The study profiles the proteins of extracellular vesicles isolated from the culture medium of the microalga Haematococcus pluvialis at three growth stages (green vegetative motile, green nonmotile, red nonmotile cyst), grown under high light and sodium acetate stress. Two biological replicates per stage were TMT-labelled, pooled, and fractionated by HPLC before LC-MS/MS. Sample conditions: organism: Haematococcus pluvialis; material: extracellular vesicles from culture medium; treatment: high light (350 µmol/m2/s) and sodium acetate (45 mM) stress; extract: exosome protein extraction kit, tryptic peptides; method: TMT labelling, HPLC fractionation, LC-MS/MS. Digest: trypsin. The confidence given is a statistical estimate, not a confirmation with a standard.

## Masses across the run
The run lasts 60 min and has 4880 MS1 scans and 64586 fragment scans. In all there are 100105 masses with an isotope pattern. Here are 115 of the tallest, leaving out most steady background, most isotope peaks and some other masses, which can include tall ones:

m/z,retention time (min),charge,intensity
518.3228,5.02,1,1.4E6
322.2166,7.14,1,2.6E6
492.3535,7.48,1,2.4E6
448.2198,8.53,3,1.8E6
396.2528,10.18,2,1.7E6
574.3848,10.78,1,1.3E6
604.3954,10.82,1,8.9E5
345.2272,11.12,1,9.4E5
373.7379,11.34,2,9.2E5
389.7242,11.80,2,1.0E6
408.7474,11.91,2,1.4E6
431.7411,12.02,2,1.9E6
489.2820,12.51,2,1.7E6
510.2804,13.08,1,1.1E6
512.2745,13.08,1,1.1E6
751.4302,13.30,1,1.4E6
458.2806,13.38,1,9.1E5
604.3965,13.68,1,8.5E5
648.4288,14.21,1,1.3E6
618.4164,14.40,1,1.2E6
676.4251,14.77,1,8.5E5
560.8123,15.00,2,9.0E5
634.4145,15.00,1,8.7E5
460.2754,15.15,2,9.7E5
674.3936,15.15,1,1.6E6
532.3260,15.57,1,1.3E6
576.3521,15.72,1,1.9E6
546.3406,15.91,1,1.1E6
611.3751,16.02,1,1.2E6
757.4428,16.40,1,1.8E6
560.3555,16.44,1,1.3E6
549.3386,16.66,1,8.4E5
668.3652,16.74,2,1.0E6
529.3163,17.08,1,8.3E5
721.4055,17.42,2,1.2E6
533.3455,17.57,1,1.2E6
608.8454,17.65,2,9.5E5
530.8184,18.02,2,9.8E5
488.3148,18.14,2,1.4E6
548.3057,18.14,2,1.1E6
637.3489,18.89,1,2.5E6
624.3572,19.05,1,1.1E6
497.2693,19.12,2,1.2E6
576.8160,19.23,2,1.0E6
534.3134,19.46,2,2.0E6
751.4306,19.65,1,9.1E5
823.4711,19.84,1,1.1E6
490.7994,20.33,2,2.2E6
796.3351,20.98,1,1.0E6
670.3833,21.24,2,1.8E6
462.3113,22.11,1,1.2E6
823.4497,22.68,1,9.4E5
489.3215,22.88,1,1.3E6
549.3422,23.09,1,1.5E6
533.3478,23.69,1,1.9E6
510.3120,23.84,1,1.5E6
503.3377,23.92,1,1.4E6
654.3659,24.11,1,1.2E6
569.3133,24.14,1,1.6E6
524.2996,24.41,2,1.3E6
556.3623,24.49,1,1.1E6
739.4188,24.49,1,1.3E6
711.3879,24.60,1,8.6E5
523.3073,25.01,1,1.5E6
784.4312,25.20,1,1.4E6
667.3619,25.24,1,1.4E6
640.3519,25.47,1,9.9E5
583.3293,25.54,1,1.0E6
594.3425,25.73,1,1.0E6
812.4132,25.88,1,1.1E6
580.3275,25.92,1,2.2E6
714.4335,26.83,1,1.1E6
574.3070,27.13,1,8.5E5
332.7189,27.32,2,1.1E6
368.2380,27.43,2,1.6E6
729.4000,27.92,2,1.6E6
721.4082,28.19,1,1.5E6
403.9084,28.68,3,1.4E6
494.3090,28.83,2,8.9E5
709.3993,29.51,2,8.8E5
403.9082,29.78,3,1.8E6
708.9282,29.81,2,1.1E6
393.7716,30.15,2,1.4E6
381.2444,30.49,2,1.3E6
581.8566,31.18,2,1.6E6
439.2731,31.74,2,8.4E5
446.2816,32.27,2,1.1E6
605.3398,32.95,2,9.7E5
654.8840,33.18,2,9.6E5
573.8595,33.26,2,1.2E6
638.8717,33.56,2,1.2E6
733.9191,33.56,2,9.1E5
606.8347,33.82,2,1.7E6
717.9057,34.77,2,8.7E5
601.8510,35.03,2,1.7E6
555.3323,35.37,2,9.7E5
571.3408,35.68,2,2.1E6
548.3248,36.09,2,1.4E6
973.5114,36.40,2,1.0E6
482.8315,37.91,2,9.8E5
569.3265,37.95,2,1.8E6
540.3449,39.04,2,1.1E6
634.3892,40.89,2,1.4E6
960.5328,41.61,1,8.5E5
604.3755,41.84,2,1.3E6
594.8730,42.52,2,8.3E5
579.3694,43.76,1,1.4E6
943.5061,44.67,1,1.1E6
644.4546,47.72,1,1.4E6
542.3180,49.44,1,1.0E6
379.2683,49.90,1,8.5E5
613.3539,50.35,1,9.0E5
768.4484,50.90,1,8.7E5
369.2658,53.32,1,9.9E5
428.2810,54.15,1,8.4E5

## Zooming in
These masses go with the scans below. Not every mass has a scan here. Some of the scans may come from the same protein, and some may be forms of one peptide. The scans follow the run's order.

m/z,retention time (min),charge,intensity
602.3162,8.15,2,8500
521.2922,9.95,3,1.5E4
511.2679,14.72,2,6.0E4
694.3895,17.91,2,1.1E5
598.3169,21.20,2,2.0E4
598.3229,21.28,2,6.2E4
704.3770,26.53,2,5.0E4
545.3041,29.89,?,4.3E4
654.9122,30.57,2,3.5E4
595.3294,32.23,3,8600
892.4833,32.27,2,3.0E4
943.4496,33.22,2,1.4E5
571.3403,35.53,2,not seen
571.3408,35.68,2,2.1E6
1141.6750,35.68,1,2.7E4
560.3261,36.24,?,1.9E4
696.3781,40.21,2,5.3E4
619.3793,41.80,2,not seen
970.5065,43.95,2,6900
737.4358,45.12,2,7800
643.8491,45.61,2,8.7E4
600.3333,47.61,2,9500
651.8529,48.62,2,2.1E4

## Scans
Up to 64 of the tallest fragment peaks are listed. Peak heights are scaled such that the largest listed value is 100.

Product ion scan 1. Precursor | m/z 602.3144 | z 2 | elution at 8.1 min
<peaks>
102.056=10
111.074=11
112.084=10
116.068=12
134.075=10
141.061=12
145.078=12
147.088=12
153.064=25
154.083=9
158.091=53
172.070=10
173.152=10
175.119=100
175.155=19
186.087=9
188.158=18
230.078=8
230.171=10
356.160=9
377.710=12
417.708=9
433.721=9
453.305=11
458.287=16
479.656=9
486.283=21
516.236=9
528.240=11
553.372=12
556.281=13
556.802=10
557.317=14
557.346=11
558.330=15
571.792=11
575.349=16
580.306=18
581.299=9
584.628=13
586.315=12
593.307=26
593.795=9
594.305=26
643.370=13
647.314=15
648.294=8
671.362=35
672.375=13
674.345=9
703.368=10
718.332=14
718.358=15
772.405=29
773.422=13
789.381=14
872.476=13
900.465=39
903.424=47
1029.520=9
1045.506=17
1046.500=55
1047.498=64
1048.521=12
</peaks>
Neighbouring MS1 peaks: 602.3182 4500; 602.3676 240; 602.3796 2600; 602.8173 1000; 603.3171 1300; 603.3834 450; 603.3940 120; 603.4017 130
Sequence: [TMT6plex]-ANAANTQER
P(correct): 99%
Fragment matches: 102.056 = imm E; 158.091 = y1-NH3+; 175.119 = y1+; 230.171 = cleaved tag; 458.287 = a3+; 486.283 = b3+; 516.236 = y4-NH3+; 557.317 = b4+; 593.307 = parent-H2O++; 593.795 = parent-NH3++; 643.370 = a5+; 647.314 = y5+; 671.362 = b5+; 718.358 = y6+; 772.405 = b6+; 789.381 = y7+; 872.476 = a7+; 900.465 = b7+; 903.424 = y8+; 1029.520 = b8+

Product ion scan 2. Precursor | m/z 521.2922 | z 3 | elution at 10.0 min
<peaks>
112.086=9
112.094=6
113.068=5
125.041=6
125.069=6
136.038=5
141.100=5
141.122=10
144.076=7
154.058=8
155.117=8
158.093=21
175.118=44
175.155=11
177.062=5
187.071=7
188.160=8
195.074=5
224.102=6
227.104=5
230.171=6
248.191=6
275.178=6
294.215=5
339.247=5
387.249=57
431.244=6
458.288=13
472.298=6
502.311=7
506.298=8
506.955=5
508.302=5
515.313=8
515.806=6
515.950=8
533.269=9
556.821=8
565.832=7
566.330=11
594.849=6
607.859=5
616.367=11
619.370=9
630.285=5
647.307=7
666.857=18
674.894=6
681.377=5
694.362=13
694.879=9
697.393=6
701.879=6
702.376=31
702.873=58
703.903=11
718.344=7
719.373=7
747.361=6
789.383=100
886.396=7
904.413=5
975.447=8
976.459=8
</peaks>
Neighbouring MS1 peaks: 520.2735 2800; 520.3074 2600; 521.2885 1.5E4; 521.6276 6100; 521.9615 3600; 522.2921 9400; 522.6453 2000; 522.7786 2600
Against scan 1, this peptide measures about 358.24 Da heavier. Recurring here: that scan's y1+, y5+, y6+ and y7+.
Sequence: [TMT6plex]-K[TMT6plex]AN[Deamidated]AANTQER
P(correct): 99%
Fragment matches: 112.086 = imm R-NH3; 158.093 = y1-NH3+; 175.118 = y1+; 187.071 = internal-AN[Deamidated]; 230.171 = cleaved tag; 294.215 = b1++; 387.249 = b3++; 458.288 = b5++; 506.298 = b6-H2O++; 515.313 = b6++; 533.269 = y4+; 556.821 = b7-H2O++; 565.832 = b7++; 630.285 = y5-NH3+; 647.307 = y5+; 718.344 = y6+; 789.383 = y7+; 886.396 = y8-H2O+; 904.413 = y8+; 975.447 = y9+; 976.459 = y9+ isotope

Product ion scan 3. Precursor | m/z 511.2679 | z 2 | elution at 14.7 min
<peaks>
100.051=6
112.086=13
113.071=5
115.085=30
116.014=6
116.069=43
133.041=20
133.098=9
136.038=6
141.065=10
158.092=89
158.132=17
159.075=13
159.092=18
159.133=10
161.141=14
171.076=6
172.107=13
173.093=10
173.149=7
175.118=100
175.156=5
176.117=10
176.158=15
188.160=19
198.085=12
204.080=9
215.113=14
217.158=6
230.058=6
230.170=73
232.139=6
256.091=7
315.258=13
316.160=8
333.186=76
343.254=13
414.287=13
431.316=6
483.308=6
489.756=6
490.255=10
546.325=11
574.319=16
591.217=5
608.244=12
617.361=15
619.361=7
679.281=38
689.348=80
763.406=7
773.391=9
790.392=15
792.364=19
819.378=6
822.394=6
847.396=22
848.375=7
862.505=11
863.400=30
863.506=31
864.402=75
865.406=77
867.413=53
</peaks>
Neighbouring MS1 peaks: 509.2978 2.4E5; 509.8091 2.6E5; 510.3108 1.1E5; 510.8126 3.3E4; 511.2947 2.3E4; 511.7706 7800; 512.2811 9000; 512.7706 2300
Sequence: [TMT6plex]-IAC[Carbamidomethyl]DTGR
P(correct): 95%
Fragment matches: 112.086 = imm R-NH3; 133.041 = imm C(cam); 158.092 = y1-NH3+; 175.118 = y1+; 215.113 = y2-NH3+; 230.170 = cleaved tag; 232.139 = y2+; 315.258 = a1+; 316.160 = y3-NH3+; 333.186 = y3+; 343.254 = b1+; 414.287 = b2+; 546.325 = a3+; 574.319 = b3+; 591.217 = y5-NH3+; 608.244 = y5+; 679.281 = y6+; 689.348 = b4+; 790.392 = b5+

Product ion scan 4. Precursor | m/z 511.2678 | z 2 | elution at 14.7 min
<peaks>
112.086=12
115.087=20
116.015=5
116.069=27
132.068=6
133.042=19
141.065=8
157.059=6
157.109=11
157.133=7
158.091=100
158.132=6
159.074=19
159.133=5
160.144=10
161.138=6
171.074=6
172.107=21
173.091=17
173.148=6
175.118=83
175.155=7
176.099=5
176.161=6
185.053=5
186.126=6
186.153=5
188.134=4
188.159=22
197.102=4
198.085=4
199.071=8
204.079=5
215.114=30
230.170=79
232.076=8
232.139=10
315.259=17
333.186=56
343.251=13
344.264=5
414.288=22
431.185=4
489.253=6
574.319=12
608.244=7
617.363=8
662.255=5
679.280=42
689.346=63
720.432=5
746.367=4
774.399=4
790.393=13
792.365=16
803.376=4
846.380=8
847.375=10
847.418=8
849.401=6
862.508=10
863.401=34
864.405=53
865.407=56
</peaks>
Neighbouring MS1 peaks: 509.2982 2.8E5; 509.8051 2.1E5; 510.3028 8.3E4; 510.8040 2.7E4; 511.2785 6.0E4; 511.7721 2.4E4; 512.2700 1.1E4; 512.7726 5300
Same precursor as scan 3 and at about the same time. Recurring here: scan 3's b3+, b4+, b5+, y1+, y2+, y3+, y5+ and y6+.
Sequence: [TMT6plex]-IAC[Carbamidomethyl]DTGR
P(correct): 98%
Fragment matches: 112.086 = imm R-NH3; 133.042 = imm C(cam); 141.065 = internal-TG-H2O; 157.109 = y1-H2O+; 158.091 = y1-NH3+; 159.074 = internal-TG; 175.118 = y1+; 204.079 = internal-AC[Carbamidomethyl]-CO; 215.114 = y2-NH3+; 230.170 = cleaved tag; 232.076 = internal-AC[Carbamidomethyl]; 232.139 = y2+; 315.259 = a1+; 333.186 = y3+; 343.251 = b1+; 414.288 = b2+; 431.185 = y4-NH3+; 574.319 = b3+; 608.244 = y5+; 662.255 = y6-NH3+; 679.280 = y6+; 689.346 = b4+; 790.393 = b5+; 847.418 = b6+

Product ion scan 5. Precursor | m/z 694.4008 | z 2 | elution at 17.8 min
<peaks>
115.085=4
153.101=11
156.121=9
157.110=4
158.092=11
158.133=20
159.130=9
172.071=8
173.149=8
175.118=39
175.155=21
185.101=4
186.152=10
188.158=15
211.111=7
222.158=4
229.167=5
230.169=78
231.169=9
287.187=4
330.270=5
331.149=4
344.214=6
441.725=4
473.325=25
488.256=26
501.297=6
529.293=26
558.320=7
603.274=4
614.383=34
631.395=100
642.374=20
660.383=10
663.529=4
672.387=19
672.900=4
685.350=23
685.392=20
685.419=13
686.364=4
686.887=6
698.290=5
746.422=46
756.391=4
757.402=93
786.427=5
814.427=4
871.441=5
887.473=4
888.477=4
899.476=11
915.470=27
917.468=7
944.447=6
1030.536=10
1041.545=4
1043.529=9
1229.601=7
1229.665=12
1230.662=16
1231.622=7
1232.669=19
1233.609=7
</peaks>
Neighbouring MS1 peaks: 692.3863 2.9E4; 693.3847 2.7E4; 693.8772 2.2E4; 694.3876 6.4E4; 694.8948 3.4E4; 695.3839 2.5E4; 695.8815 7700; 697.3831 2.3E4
Sequence: [TMT6plex]-GGGQIN[Deamidated]GTPK[TMT6plex]
P(correct): 99%
Fragment matches: 230.169 = cleaved tag; 287.187 = b1+; 344.214 = b2+; 473.325 = y2+; 501.297 = a4+; 529.293 = b4+; 614.383 = a5+; 631.395 = y4+; 642.374 = b5+; 685.392 = parent-H2O++; 746.422 = y5+; 757.402 = b6+; 786.427 = a7+; 814.427 = b7+; 887.473 = a8+; 888.477 = a8+ isotope; 915.470 = b8+

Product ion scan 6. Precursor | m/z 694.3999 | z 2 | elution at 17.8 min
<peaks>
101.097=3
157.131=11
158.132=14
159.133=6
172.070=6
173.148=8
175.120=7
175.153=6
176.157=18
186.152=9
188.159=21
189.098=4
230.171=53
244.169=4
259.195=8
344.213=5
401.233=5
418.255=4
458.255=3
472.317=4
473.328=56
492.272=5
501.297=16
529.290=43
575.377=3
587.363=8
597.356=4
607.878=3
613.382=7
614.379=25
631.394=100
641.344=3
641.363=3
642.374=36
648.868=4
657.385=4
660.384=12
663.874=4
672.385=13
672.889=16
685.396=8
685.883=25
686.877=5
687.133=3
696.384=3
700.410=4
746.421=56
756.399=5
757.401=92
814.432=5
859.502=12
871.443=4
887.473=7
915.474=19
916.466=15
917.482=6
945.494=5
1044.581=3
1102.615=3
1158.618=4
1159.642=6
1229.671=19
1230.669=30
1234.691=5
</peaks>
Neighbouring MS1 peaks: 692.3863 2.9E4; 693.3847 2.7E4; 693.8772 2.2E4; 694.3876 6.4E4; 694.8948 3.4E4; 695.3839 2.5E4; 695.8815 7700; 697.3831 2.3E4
The same precursor as scan 5 and at about the same time. Shared peaks include that scan's b4+, b5+, b6+, b7+, b8+, y2+, y4+ and y5+.
Sequence: [TMT6plex]-GGGQIN[Deamidated]GTPK[TMT6plex]
P(correct): 99%
Fragment matches: 230.171 = cleaved tag; 259.195 = a1+; 344.213 = b2+; 401.233 = b3+; 473.328 = y2+; 501.297 = a4+; 529.290 = b4+; 613.382 = y4-H2O+; 614.379 = a5+; 631.394 = y4+; 642.374 = b5+; 685.396 = parent-H2O++; 685.883 = parent-NH3++; 746.421 = y5+; 757.401 = b6+; 814.432 = b7+; 859.502 = y6+; 887.473 = a8+; 915.474 = b8+; 1044.581 = y8+

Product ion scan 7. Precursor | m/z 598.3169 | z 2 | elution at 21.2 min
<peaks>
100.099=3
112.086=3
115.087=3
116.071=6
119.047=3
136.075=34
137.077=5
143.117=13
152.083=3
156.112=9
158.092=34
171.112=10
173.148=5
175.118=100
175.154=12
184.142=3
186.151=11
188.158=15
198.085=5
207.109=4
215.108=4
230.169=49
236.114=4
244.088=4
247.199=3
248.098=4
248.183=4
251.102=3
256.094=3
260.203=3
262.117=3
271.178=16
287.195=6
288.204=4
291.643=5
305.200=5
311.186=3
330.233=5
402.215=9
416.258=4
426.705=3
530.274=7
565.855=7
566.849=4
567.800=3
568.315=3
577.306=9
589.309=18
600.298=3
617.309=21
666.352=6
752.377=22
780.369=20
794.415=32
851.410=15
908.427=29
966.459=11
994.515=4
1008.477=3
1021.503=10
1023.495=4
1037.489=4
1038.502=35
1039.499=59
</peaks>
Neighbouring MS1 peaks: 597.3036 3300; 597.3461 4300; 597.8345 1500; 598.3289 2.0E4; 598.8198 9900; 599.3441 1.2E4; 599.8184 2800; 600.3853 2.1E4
Sequence: [TMT6plex]-GDQSYAGLR
P(correct): 99%
Fragment matches: 112.086 = imm R-NH3; 136.075 = imm Y; 137.077 = imm Y isotope; 143.117 = internal-GL-CO; 158.092 = y1-NH3+; 171.112 = internal-GL; 175.118 = y1+; 230.169 = cleaved tag; 251.102 = internal-SY; 271.178 = y2-NH3+; 287.195 = b1+; 288.204 = y2+; 402.215 = b2+; 416.258 = y4+; 530.274 = b3+; 589.309 = parent-H2O++; 617.309 = b4+; 666.352 = y6+; 752.377 = a5+; 780.369 = b5+; 794.415 = y7+; 851.410 = b6+; 908.427 = b7+; 1021.503 = b8+

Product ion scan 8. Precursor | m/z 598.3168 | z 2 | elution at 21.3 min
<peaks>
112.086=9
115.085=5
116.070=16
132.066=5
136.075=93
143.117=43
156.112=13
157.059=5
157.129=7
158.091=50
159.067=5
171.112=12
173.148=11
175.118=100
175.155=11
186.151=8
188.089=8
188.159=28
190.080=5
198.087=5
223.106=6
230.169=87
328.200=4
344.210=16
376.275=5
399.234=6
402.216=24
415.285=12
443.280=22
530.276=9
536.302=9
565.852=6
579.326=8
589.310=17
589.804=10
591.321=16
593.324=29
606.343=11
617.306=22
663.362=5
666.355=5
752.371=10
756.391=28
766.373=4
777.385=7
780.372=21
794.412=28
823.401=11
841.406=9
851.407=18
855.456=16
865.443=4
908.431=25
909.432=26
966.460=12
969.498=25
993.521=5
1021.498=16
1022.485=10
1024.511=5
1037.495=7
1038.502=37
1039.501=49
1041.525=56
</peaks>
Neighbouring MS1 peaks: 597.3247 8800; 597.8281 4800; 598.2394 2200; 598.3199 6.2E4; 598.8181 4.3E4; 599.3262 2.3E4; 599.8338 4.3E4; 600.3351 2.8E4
Same precursor as scan 7 and at about the same time. Shared peaks include scan 7's b4+, b5+, b6+, b7+, b8+, y1+, y6+ and y7+.
Sequence: [TMT6plex]-GDQSYAGLR
P(correct): 99%
Fragment matches: 112.086 = imm R-NH3; 136.075 = imm Y; 143.117 = internal-GL-CO; 158.091 = y1-NH3+; 171.112 = internal-GL; 175.118 = y1+; 230.169 = cleaved tag; 328.200 = y3-NH3+; 399.234 = y4-NH3+; 402.216 = b2+; 530.276 = b3+; 579.326 = y5+; 589.310 = parent-H2O++; 589.804 = parent-NH3++; 617.306 = b4+; 666.355 = y6+; 752.371 = a5+; 777.385 = y7-NH3+; 780.372 = b5+; 794.412 = y7+; 851.407 = b6+; 908.431 = b7+; 909.432 = y8+; 993.521 = a8+; 1021.498 = b8+

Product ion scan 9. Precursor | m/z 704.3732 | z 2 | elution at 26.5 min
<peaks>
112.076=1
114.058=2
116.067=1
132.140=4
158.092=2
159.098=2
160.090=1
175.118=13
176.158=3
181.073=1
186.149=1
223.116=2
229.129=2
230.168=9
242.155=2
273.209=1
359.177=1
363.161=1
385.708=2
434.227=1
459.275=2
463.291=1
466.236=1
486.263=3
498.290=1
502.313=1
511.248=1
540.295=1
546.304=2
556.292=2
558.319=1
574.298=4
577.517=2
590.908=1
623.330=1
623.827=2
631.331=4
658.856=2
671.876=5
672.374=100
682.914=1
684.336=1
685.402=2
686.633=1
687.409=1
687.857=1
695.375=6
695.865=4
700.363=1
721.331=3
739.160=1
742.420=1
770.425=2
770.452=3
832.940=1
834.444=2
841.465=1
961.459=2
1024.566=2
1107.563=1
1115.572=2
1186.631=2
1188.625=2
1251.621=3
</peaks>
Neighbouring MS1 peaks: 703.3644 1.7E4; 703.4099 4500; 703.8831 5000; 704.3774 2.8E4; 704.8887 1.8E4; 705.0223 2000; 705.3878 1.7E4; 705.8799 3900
Sequence: [TMT6plex]-AASDM[Oxidation]LASLQR
P(correct): 99%
Fragment matches: 158.092 = y1-NH3+; 175.118 = y1+; 230.168 = cleaved tag; 273.209 = a1+; 459.275 = b3+; 466.236 = y8-H2O++; 486.263 = y4-NH3+; 546.304 = a4+; 556.292 = b4-H2O+; 574.298 = b4+; 672.374 = parent-CH4SO++; 687.409 = y6+; 695.375 = parent-H2O++; 695.865 = parent-NH3++; 721.331 = b5+; 834.444 = y7+

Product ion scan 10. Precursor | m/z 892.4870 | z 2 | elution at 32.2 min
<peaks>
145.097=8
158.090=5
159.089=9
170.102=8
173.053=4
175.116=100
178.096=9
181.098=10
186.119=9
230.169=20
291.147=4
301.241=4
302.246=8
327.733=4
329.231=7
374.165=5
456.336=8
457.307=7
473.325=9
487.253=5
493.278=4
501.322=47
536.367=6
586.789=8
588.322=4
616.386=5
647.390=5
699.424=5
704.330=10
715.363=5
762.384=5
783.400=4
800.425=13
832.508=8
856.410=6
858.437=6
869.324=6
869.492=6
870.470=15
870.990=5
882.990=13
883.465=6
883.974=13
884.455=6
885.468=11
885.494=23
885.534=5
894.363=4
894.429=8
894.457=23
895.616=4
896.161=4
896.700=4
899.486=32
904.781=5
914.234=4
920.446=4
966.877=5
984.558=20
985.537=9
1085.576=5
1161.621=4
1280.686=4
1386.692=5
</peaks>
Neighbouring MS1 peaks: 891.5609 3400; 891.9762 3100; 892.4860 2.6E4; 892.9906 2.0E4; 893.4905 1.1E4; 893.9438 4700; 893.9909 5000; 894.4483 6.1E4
Sequence: [TMT6plex]-VATPTADVPAQITDR
P(correct): 90%
Fragment matches: 158.090 = y1-NH3+; 175.116 = y1+; 230.169 = cleaved tag; 301.241 = a1+; 374.165 = y3-NH3+; 473.325 = a3+; 487.253 = y4-NH3+; 501.322 = b3+; 699.424 = b5+; 783.400 = y7-NH3+; 800.425 = y7+; 883.974 = parent-NH3++; 885.494 = b7+; 899.486 = y8+; 984.558 = b8+; 1085.576 = y10+; 1280.686 = b11+

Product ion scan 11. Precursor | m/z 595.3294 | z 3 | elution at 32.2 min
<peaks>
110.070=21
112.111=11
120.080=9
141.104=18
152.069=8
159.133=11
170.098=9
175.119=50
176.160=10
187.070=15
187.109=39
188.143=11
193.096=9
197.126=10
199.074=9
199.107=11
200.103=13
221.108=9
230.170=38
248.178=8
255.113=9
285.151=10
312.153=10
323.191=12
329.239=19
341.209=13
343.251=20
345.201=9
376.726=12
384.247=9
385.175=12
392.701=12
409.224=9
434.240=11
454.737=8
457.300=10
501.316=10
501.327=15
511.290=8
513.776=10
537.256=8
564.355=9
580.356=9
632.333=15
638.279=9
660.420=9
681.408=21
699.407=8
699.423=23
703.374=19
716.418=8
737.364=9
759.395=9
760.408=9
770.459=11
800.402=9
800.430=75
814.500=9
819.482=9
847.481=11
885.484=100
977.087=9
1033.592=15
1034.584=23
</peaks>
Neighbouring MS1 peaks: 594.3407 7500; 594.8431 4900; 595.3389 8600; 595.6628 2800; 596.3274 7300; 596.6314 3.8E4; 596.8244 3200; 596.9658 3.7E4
Same neutral mass as scan 10, in a different charge state and at about the same time. Shared peaks include scan 10's b3+, b5+, b7+, y1+ and y7+.
Sequence: [TMT6plex]-VATPTADVPAQITDR
P(correct): 99%
Fragment matches: 175.119 = y1+; 230.170 = cleaved tag; 312.153 = internal-DVP; 329.239 = b1+; 385.175 = internal-PTAD; 501.327 = b3+; 511.290 = internal-PAQIT; 632.333 = y5+; 681.408 = b5-H2O+; 699.423 = b5+; 703.374 = y6+; 770.459 = b6+; 800.430 = y7+; 885.484 = b7+

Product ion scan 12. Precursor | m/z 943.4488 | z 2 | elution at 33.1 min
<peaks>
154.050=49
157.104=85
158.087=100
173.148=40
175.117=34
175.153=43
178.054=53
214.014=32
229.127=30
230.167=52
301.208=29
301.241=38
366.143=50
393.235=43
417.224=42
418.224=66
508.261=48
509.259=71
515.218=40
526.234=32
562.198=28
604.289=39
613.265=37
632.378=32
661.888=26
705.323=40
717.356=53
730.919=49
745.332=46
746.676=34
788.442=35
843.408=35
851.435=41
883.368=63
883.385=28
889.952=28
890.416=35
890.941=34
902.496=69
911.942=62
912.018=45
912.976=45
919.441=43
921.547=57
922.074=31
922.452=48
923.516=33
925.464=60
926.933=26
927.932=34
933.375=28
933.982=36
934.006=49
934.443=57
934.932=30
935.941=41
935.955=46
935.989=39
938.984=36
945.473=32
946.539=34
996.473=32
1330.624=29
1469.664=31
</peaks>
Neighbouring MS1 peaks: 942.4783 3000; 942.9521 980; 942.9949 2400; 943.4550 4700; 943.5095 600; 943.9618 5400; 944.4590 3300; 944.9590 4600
Sequence: [TMT6plex]-YDQSC[Carbamidomethyl]LSSLADNGAR
P(correct): 90%
Fragment matches: 175.117 = y1+; 229.127 = y2-NH3+; 393.235 = b1+; 417.224 = y4+; 508.261 = b2+; 515.218 = y5-NH3+; 883.385 = b5+; 890.416 = y9+; 934.443 = parent-H2O++; 934.932 = parent-NH3++; 996.473 = b6+; 1469.664 = b11+

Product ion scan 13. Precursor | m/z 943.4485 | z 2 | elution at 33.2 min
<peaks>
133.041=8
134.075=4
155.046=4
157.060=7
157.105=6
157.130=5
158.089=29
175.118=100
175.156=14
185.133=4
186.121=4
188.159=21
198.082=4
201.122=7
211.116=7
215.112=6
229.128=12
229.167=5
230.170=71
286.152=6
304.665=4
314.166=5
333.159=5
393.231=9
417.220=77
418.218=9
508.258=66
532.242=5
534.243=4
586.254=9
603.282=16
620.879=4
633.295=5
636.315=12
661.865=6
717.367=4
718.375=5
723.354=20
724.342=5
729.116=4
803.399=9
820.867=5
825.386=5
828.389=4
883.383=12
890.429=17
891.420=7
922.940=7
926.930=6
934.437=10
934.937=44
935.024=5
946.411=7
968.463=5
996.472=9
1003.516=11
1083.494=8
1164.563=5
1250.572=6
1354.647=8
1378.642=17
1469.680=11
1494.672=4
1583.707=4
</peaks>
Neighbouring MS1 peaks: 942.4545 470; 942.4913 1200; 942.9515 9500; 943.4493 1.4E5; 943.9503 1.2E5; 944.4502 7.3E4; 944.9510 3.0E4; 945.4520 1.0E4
Same precursor as scan 12 and at about the same time. The peaks in common include scan 12's b1+, b2+, b5+, b6+, b11+, y1+, y4+ and y9+.
Sequence: [TMT6plex]-YDQSC[Carbamidomethyl]LSSLADNGAR
P(correct): 99%
Fragment matches: 133.041 = imm C(cam); 175.118 = y1+; 201.122 = internal-LS; 229.128 = y2-NH3+; 230.170 = cleaved tag; 286.152 = y3-NH3+; 393.231 = b1+; 417.220 = y4+; 508.258 = b2+; 532.242 = y5+; 586.254 = y6-NH3+; 603.282 = y6+; 636.315 = b3+; 723.354 = b4+; 803.399 = y8+; 883.383 = b5+; 890.429 = y9+; 934.437 = parent-H2O++; 934.937 = parent-NH3++; 968.463 = a6+; 996.472 = b6+; 1003.516 = y10+; 1083.494 = b7+; 1250.572 = y12+; 1354.647 = b10+; 1378.642 = y13+; 1469.680 = b11+; 1583.707 = b12+

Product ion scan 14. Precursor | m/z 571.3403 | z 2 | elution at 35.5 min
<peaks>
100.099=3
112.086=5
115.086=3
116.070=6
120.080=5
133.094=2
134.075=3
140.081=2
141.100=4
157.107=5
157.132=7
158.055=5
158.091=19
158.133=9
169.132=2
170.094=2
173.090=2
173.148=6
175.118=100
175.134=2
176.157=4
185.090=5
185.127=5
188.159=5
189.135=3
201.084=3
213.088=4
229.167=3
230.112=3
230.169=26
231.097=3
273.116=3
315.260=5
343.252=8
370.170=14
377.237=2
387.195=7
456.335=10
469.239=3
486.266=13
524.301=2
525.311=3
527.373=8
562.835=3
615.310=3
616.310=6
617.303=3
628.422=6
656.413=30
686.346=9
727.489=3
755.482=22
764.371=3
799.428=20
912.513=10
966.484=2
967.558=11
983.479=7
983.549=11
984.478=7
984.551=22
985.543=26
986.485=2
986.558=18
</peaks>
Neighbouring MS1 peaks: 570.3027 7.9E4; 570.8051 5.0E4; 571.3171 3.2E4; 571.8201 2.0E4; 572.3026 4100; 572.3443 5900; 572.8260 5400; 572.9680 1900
Sequence: [TMT6plex]-LLAEVPDR
P(correct): 99%
Fragment matches: 112.086 = imm R-NH3; 157.107 = y1-H2O+; 157.132 = internal-LA-CO; 158.091 = y1-NH3+; 173.090 = internal-AE-CO; 175.118 = y1+; 185.090 = internal-PD-CO; 185.127 = internal-LA; 201.084 = internal-AE; 213.088 = internal-PD; 230.169 = cleaved tag; 273.116 = y2-NH3+; 315.260 = a1+; 343.252 = b1+; 370.170 = y3-NH3+; 387.195 = y3+; 456.335 = b2+; 469.239 = y4-NH3+; 486.266 = y4+; 527.373 = b3+; 615.310 = y5+; 628.422 = a4+; 656.413 = b4+; 686.346 = y6+; 727.489 = a5+; 755.482 = b5+; 799.428 = y7+; 967.558 = b7+

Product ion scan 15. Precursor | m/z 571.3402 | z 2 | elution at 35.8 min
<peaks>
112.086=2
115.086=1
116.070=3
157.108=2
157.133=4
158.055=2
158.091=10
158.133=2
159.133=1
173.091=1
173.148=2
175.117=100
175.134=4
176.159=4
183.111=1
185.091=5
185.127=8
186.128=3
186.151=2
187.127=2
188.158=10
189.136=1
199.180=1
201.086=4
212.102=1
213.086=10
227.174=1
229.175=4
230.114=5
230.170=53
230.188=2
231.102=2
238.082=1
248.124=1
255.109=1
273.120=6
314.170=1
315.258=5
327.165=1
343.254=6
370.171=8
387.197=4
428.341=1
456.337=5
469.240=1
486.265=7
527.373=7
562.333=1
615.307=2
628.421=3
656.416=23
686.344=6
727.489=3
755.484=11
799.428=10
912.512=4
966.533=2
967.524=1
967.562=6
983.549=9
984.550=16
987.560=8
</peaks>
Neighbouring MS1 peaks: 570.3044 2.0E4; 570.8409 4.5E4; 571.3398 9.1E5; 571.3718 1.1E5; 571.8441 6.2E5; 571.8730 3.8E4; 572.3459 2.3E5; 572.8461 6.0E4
The same precursor as scan 14 and at about the same time. Shared peaks include scan 14's b5+, b7+, y1+, y3+, y4+, y5+, y6+ and y7+.
Sequence: [TMT6plex]-LLAEVPDR
P(correct): 99%
Fragment matches: 112.086 = imm R-NH3; 157.108 = y1-H2O+; 157.133 = internal-LA-CO; 158.091 = y1-NH3+; 173.091 = internal-AE-CO; 175.117 = y1+; 185.091 = internal-PD-CO; 185.127 = internal-LA; 201.086 = internal-AE; 213.086 = internal-PD; 230.170 = cleaved tag; 273.120 = y2-NH3+; 314.170 = internal-LAE; 315.258 = a1+; 343.254 = b1+; 370.171 = y3-NH3+; 387.197 = y3+; 428.341 = a2+; 456.337 = b2+; 469.240 = y4-NH3+; 486.265 = y4+; 527.373 = b3+; 562.333 = parent-H2O++; 615.307 = y5+; 628.421 = a4+; 656.416 = b4+; 686.344 = y6+; 727.489 = a5+; 755.484 = b5+; 799.428 = y7+; 967.562 = b7+

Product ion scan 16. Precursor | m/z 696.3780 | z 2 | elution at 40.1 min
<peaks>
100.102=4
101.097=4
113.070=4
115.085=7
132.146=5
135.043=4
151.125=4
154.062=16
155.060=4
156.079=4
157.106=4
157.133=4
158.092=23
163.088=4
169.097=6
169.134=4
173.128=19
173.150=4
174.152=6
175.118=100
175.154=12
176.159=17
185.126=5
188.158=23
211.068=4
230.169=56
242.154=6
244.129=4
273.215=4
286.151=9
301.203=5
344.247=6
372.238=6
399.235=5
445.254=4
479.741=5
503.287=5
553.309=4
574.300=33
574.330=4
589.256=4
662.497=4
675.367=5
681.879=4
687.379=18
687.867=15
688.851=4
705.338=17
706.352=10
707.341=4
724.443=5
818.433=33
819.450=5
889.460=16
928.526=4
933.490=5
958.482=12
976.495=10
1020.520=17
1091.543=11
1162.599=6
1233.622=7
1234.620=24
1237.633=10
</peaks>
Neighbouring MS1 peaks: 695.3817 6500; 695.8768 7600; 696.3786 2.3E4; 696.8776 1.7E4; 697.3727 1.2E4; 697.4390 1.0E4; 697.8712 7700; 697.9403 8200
Relative to scan 9, the neutral mass is about 15.99 Da lighter. The peaks in common include that scan's b4+ and y1+. Moved by the same mass: scan 9's b5+ to 705.338.
Sequence: [TMT6plex]-AASDMLASLQR
P(correct): 99%
Fragment matches: 157.106 = y1-H2O+; 157.133 = internal-LA-CO; 158.092 = y1-NH3+; 175.118 = y1+; 185.126 = internal-LA; 230.169 = cleaved tag; 273.215 = a1+; 286.151 = y2-NH3+; 301.203 = b1+; 344.247 = a2+; 372.238 = b2+; 399.235 = y3-NH3+; 503.287 = y4+; 574.300 = b4+; 574.330 = y5+; 687.379 = parent-H2O++; 687.867 = parent-NH3++; 705.338 = b5+; 818.433 = b6+; 889.460 = b7+; 933.490 = y8+; 958.482 = b8-H2O+; 976.495 = b8+; 1020.520 = y9+; 1091.543 = y10+

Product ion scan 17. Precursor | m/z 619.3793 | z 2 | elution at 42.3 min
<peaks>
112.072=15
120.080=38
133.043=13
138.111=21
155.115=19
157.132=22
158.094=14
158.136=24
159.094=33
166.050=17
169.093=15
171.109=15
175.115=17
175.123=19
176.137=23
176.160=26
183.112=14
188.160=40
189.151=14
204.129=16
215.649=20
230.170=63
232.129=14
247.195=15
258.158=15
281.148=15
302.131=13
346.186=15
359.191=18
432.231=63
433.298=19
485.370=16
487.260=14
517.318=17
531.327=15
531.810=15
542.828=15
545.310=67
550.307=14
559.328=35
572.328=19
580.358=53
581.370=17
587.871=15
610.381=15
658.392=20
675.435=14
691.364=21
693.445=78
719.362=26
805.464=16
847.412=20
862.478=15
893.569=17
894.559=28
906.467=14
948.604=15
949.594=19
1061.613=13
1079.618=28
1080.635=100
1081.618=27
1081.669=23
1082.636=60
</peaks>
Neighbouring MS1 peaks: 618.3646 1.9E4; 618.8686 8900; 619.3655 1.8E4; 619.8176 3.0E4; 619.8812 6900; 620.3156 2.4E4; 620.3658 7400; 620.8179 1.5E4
Sequence: [TMT6plex]-DSILFGK[TMT6plex]
P(correct): 98%
Fragment matches: 120.080 = imm F; 230.170 = cleaved tag; 432.231 = b2+; 433.298 = y2+; 517.318 = a3+; 545.310 = b3+; 580.358 = y3+; 610.381 = parent-H2O++; 658.392 = b4+; 675.435 = y4-H2O+; 693.445 = y4+; 805.464 = b5+; 862.478 = b6+; 893.569 = y6+

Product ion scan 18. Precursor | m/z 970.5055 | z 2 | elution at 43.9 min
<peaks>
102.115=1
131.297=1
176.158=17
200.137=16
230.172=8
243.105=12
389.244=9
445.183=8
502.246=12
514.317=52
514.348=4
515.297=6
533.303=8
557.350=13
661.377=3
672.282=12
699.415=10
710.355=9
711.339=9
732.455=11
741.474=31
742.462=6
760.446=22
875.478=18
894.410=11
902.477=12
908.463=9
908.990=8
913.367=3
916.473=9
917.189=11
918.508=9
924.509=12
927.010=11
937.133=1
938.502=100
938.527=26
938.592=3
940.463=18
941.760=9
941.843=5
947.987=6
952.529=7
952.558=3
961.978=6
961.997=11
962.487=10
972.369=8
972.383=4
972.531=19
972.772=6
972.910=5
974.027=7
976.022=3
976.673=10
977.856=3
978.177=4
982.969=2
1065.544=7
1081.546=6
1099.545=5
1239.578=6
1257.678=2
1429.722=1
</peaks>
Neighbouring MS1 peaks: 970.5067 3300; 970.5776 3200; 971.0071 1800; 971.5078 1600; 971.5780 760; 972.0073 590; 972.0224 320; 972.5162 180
Sequence: [TMT6plex]-GNIFVDGANISSM[Oxidation]TLR
P(correct): 90%
Fragment matches: 389.244 = y3+; 514.317 = b3+; 661.377 = b4+; 710.355 = y6+; 732.455 = a5+; 760.446 = b5+; 875.478 = b6+; 938.502 = parent-CH4SO++; 961.997 = parent-NH3++; 1065.544 = y10+

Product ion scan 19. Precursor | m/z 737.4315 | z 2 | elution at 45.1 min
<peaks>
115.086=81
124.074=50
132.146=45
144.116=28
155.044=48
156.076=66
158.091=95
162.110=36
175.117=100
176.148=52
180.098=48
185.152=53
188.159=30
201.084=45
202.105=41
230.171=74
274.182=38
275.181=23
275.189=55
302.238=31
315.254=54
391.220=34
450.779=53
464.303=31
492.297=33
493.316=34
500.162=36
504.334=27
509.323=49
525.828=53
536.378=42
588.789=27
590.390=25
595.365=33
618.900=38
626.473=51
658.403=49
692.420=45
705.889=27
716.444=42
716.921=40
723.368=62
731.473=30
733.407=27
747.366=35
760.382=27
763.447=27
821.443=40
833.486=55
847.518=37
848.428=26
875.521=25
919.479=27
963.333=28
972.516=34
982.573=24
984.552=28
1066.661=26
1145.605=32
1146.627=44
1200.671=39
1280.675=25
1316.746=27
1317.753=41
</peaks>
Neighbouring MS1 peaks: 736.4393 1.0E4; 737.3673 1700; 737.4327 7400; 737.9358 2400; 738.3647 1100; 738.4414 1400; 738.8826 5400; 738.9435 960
Sequence: [TMT6plex]-VYVGNLPLDVR
P(correct): 55%
Next best: something unlisted, probability 45%
Fragment matches: 158.091 = y1-NH3+; 175.117 = y1+; 274.182 = y2+; 464.303 = a2+; 492.297 = b2+; 847.518 = a6+; 875.521 = b6+; 982.573 = y9+; 1145.605 = y10+; 1200.671 = b9+

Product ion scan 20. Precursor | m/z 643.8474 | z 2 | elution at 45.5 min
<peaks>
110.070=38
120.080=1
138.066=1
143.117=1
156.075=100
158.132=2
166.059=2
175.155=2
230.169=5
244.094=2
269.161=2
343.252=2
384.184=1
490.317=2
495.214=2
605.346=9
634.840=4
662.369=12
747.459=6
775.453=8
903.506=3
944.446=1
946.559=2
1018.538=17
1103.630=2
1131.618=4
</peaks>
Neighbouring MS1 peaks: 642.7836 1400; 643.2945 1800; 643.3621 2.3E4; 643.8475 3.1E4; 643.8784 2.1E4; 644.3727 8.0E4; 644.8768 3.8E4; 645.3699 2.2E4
Sequence: [TMT6plex]-IFDGIQDIH
P(correct): 99%
Fragment matches: 110.070 = imm H; 120.080 = imm F; 138.066 = y1-H2O+; 156.075 = y1+; 230.169 = cleaved tag; 269.161 = y2+; 343.252 = b1+; 384.184 = y3+; 490.317 = b2+; 495.214 = y4-NH3+; 605.346 = b3+; 634.840 = parent-H2O++; 662.369 = b4+; 747.459 = a5+; 775.453 = b5+; 903.506 = b6+; 944.446 = y8+; 1018.538 = b7+; 1103.630 = a8+; 1131.618 = b8+

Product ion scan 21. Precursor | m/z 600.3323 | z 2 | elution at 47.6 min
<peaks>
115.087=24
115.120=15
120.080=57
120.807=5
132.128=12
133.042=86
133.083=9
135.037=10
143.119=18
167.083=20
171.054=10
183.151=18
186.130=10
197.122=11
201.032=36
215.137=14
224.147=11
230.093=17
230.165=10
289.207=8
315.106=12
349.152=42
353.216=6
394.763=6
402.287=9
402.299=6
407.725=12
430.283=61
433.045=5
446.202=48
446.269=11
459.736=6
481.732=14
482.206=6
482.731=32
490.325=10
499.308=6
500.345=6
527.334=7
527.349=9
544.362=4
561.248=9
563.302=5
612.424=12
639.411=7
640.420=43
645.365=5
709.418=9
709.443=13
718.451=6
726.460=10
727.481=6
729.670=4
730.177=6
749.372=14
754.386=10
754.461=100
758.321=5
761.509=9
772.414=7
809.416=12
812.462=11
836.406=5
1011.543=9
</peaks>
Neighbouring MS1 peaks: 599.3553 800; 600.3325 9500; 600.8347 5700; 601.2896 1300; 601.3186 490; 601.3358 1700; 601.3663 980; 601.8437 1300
Sequence: [TMT6plex]-SLPINPC[Carbamidomethyl]GL
P(correct): 98%
Fragment matches: 133.042 = imm C(cam); 289.207 = a1+; 349.152 = y3+; 402.287 = a2+; 430.283 = b2+; 446.202 = y4+; 527.334 = b3+; 612.424 = a4+; 640.420 = b4+; 754.461 = b5+; 1011.543 = b7+

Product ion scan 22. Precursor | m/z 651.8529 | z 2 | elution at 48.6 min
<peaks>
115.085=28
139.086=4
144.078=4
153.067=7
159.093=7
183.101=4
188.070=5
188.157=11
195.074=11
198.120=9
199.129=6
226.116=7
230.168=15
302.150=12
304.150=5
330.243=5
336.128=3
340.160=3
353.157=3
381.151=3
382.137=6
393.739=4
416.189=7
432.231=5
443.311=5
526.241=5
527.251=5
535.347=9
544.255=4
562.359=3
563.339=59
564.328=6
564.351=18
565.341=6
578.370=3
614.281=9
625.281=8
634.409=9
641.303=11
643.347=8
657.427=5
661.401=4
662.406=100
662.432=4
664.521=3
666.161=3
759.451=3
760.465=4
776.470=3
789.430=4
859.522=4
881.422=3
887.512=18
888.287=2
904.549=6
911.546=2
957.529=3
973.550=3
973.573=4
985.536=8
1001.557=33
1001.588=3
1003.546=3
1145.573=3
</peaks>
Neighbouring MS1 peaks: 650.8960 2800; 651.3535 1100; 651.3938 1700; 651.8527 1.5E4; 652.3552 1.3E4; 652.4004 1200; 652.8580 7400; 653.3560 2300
Sequence: [TMT6plex]-VAYVPQNPW
P(correct): 95%
Fragment matches: 159.093 = imm W; 226.116 = internal-PQ; 230.168 = cleaved tag; 302.150 = y2+; 340.160 = internal-PQN; 416.189 = y3+; 526.241 = y4-H2O+; 535.347 = a3+; 544.255 = y4+; 563.339 = b3+; 634.409 = a4+; 641.303 = y5+; 643.347 = parent-NH3++; 662.406 = b4+; 759.451 = b5+; 859.522 = a6+; 887.512 = b6+; 1001.557 = b7+

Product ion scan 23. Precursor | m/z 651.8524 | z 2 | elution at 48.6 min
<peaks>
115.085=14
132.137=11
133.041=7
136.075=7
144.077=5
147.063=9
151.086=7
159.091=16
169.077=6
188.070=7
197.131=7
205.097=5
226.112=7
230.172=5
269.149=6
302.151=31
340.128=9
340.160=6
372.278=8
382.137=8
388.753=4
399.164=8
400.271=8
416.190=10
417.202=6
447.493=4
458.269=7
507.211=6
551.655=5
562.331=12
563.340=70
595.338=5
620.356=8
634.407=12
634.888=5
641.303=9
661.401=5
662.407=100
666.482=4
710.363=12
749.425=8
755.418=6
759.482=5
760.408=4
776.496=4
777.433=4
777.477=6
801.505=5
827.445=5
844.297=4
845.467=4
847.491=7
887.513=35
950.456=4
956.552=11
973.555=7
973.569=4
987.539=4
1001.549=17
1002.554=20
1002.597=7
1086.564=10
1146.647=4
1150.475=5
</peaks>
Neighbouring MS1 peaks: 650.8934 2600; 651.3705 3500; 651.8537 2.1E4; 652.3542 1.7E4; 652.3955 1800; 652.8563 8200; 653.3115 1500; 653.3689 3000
Same precursor as scan 22 and at about the same time. The peaks in common include that scan's b3+, b4+, b6+, b7+, y2+, y3+ and y5+.
Sequence: [TMT6plex]-VAYVPQNPW
P(correct): 98%
Fragment matches: 136.075 = imm Y; 159.091 = imm W; 205.097 = y1+; 230.172 = cleaved tag; 302.151 = y2+; 340.160 = internal-PQN; 372.278 = a2+; 399.164 = y3-NH3+; 400.271 = b2+; 416.190 = y3+; 563.340 = b3+; 634.407 = a4+; 641.303 = y5+; 662.407 = b4+; 887.513 = b6+; 973.569 = a7+; 1001.549 = b7+; 1002.554 = b7+ isotope

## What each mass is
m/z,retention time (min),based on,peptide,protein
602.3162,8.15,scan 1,[TMT6plex]-ANAANTQER,ABC transporter (A0A6A0A2V3)
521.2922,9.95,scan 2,[TMT6plex]-K[TMT6plex]AN[Deamidated]AANTQER,ABC transporter (A0A6A0A2V3)
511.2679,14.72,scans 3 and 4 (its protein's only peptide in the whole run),[TMT6plex]-IAC[Carbamidomethyl]DTGR,prolycopene isomerase (A0A2I4KDZ6) (rests on one peptide)
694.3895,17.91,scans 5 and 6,[TMT6plex]-GGGQIN[Deamidated]GTPK[TMT6plex],ALA-interacting subunit (A0A699YV49)
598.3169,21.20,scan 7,[TMT6plex]-GDQSYAGLR,ABC transporter (A0A6A0A2V3)
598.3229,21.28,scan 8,[TMT6plex]-GDQSYAGLR,ABC transporter (A0A6A0A2V3)
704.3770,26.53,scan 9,[TMT6plex]-AASDM[Oxidation]LASLQR,ABC transporter (A0A6A0A2V3)
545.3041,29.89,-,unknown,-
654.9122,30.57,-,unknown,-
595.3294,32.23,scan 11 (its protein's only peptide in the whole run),[TMT6plex]-VATPTADVPAQITDR,Uncharacterized protein (A0A699YXV8) (rests on one peptide)
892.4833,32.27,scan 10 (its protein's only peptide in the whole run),[TMT6plex]-VATPTADVPAQITDR,Uncharacterized protein (A0A699YXV8) (rests on one peptide)
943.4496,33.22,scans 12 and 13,[TMT6plex]-YDQSC[Carbamidomethyl]LSSLADNGAR,ALA-interacting subunit (A0A699YV49)
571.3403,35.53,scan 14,[TMT6plex]-LLAEVPDR,ABC transporter (A0A6A0A2V3)
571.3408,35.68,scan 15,[TMT6plex]-LLAEVPDR,ABC transporter (A0A6A0A2V3)
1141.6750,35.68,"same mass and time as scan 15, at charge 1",[TMT6plex]-LLAEVPDR,ABC transporter (A0A6A0A2V3)
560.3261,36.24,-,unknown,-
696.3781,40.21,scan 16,[TMT6plex]-AASDMLASLQR,ABC transporter (A0A6A0A2V3)
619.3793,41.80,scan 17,[TMT6plex]-DSILFGK[TMT6plex],ABC transporter (A0A6A0A2V3)
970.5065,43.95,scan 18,[TMT6plex]-GNIFVDGANISSM[Oxidation]TLR,a variant or close relative of ABC transporter (A0A6A0A2V3)
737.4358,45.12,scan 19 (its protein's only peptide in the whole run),[TMT6plex]-VYVGNLPLDVR (uncertain),"RRM domain-containing protein (A0A699YY48), if the peptide is right (rests on one peptide)"
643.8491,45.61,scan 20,[TMT6plex]-IFDGIQDIH,ABC transporter (A0A6A0A2V3)
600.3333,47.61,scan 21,[TMT6plex]-SLPINPC[Carbamidomethyl]GL,ALA-interacting subunit (A0A699YV49)
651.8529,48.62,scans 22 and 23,[TMT6plex]-VAYVPQNPW,ABC transporter (A0A6A0A2V3)

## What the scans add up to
- Scans 1, 2, 7, 8, 9, 14, 15, 16, 17, 18, 20, 22 and 23: 9 peptides of ABC transporter (HaLaN_24770, A0A6A0A2V3, Haematococcus lacustris) or of its close relatives.
- Scans 5, 6, 12, 13 and 21: 3 peptides of ALA-interacting subunit (HaLaN_06286, A0A699YV49, Haematococcus lacustris). These scans cover residues 66-80, 158-166 and 223-232 of its 336 residues.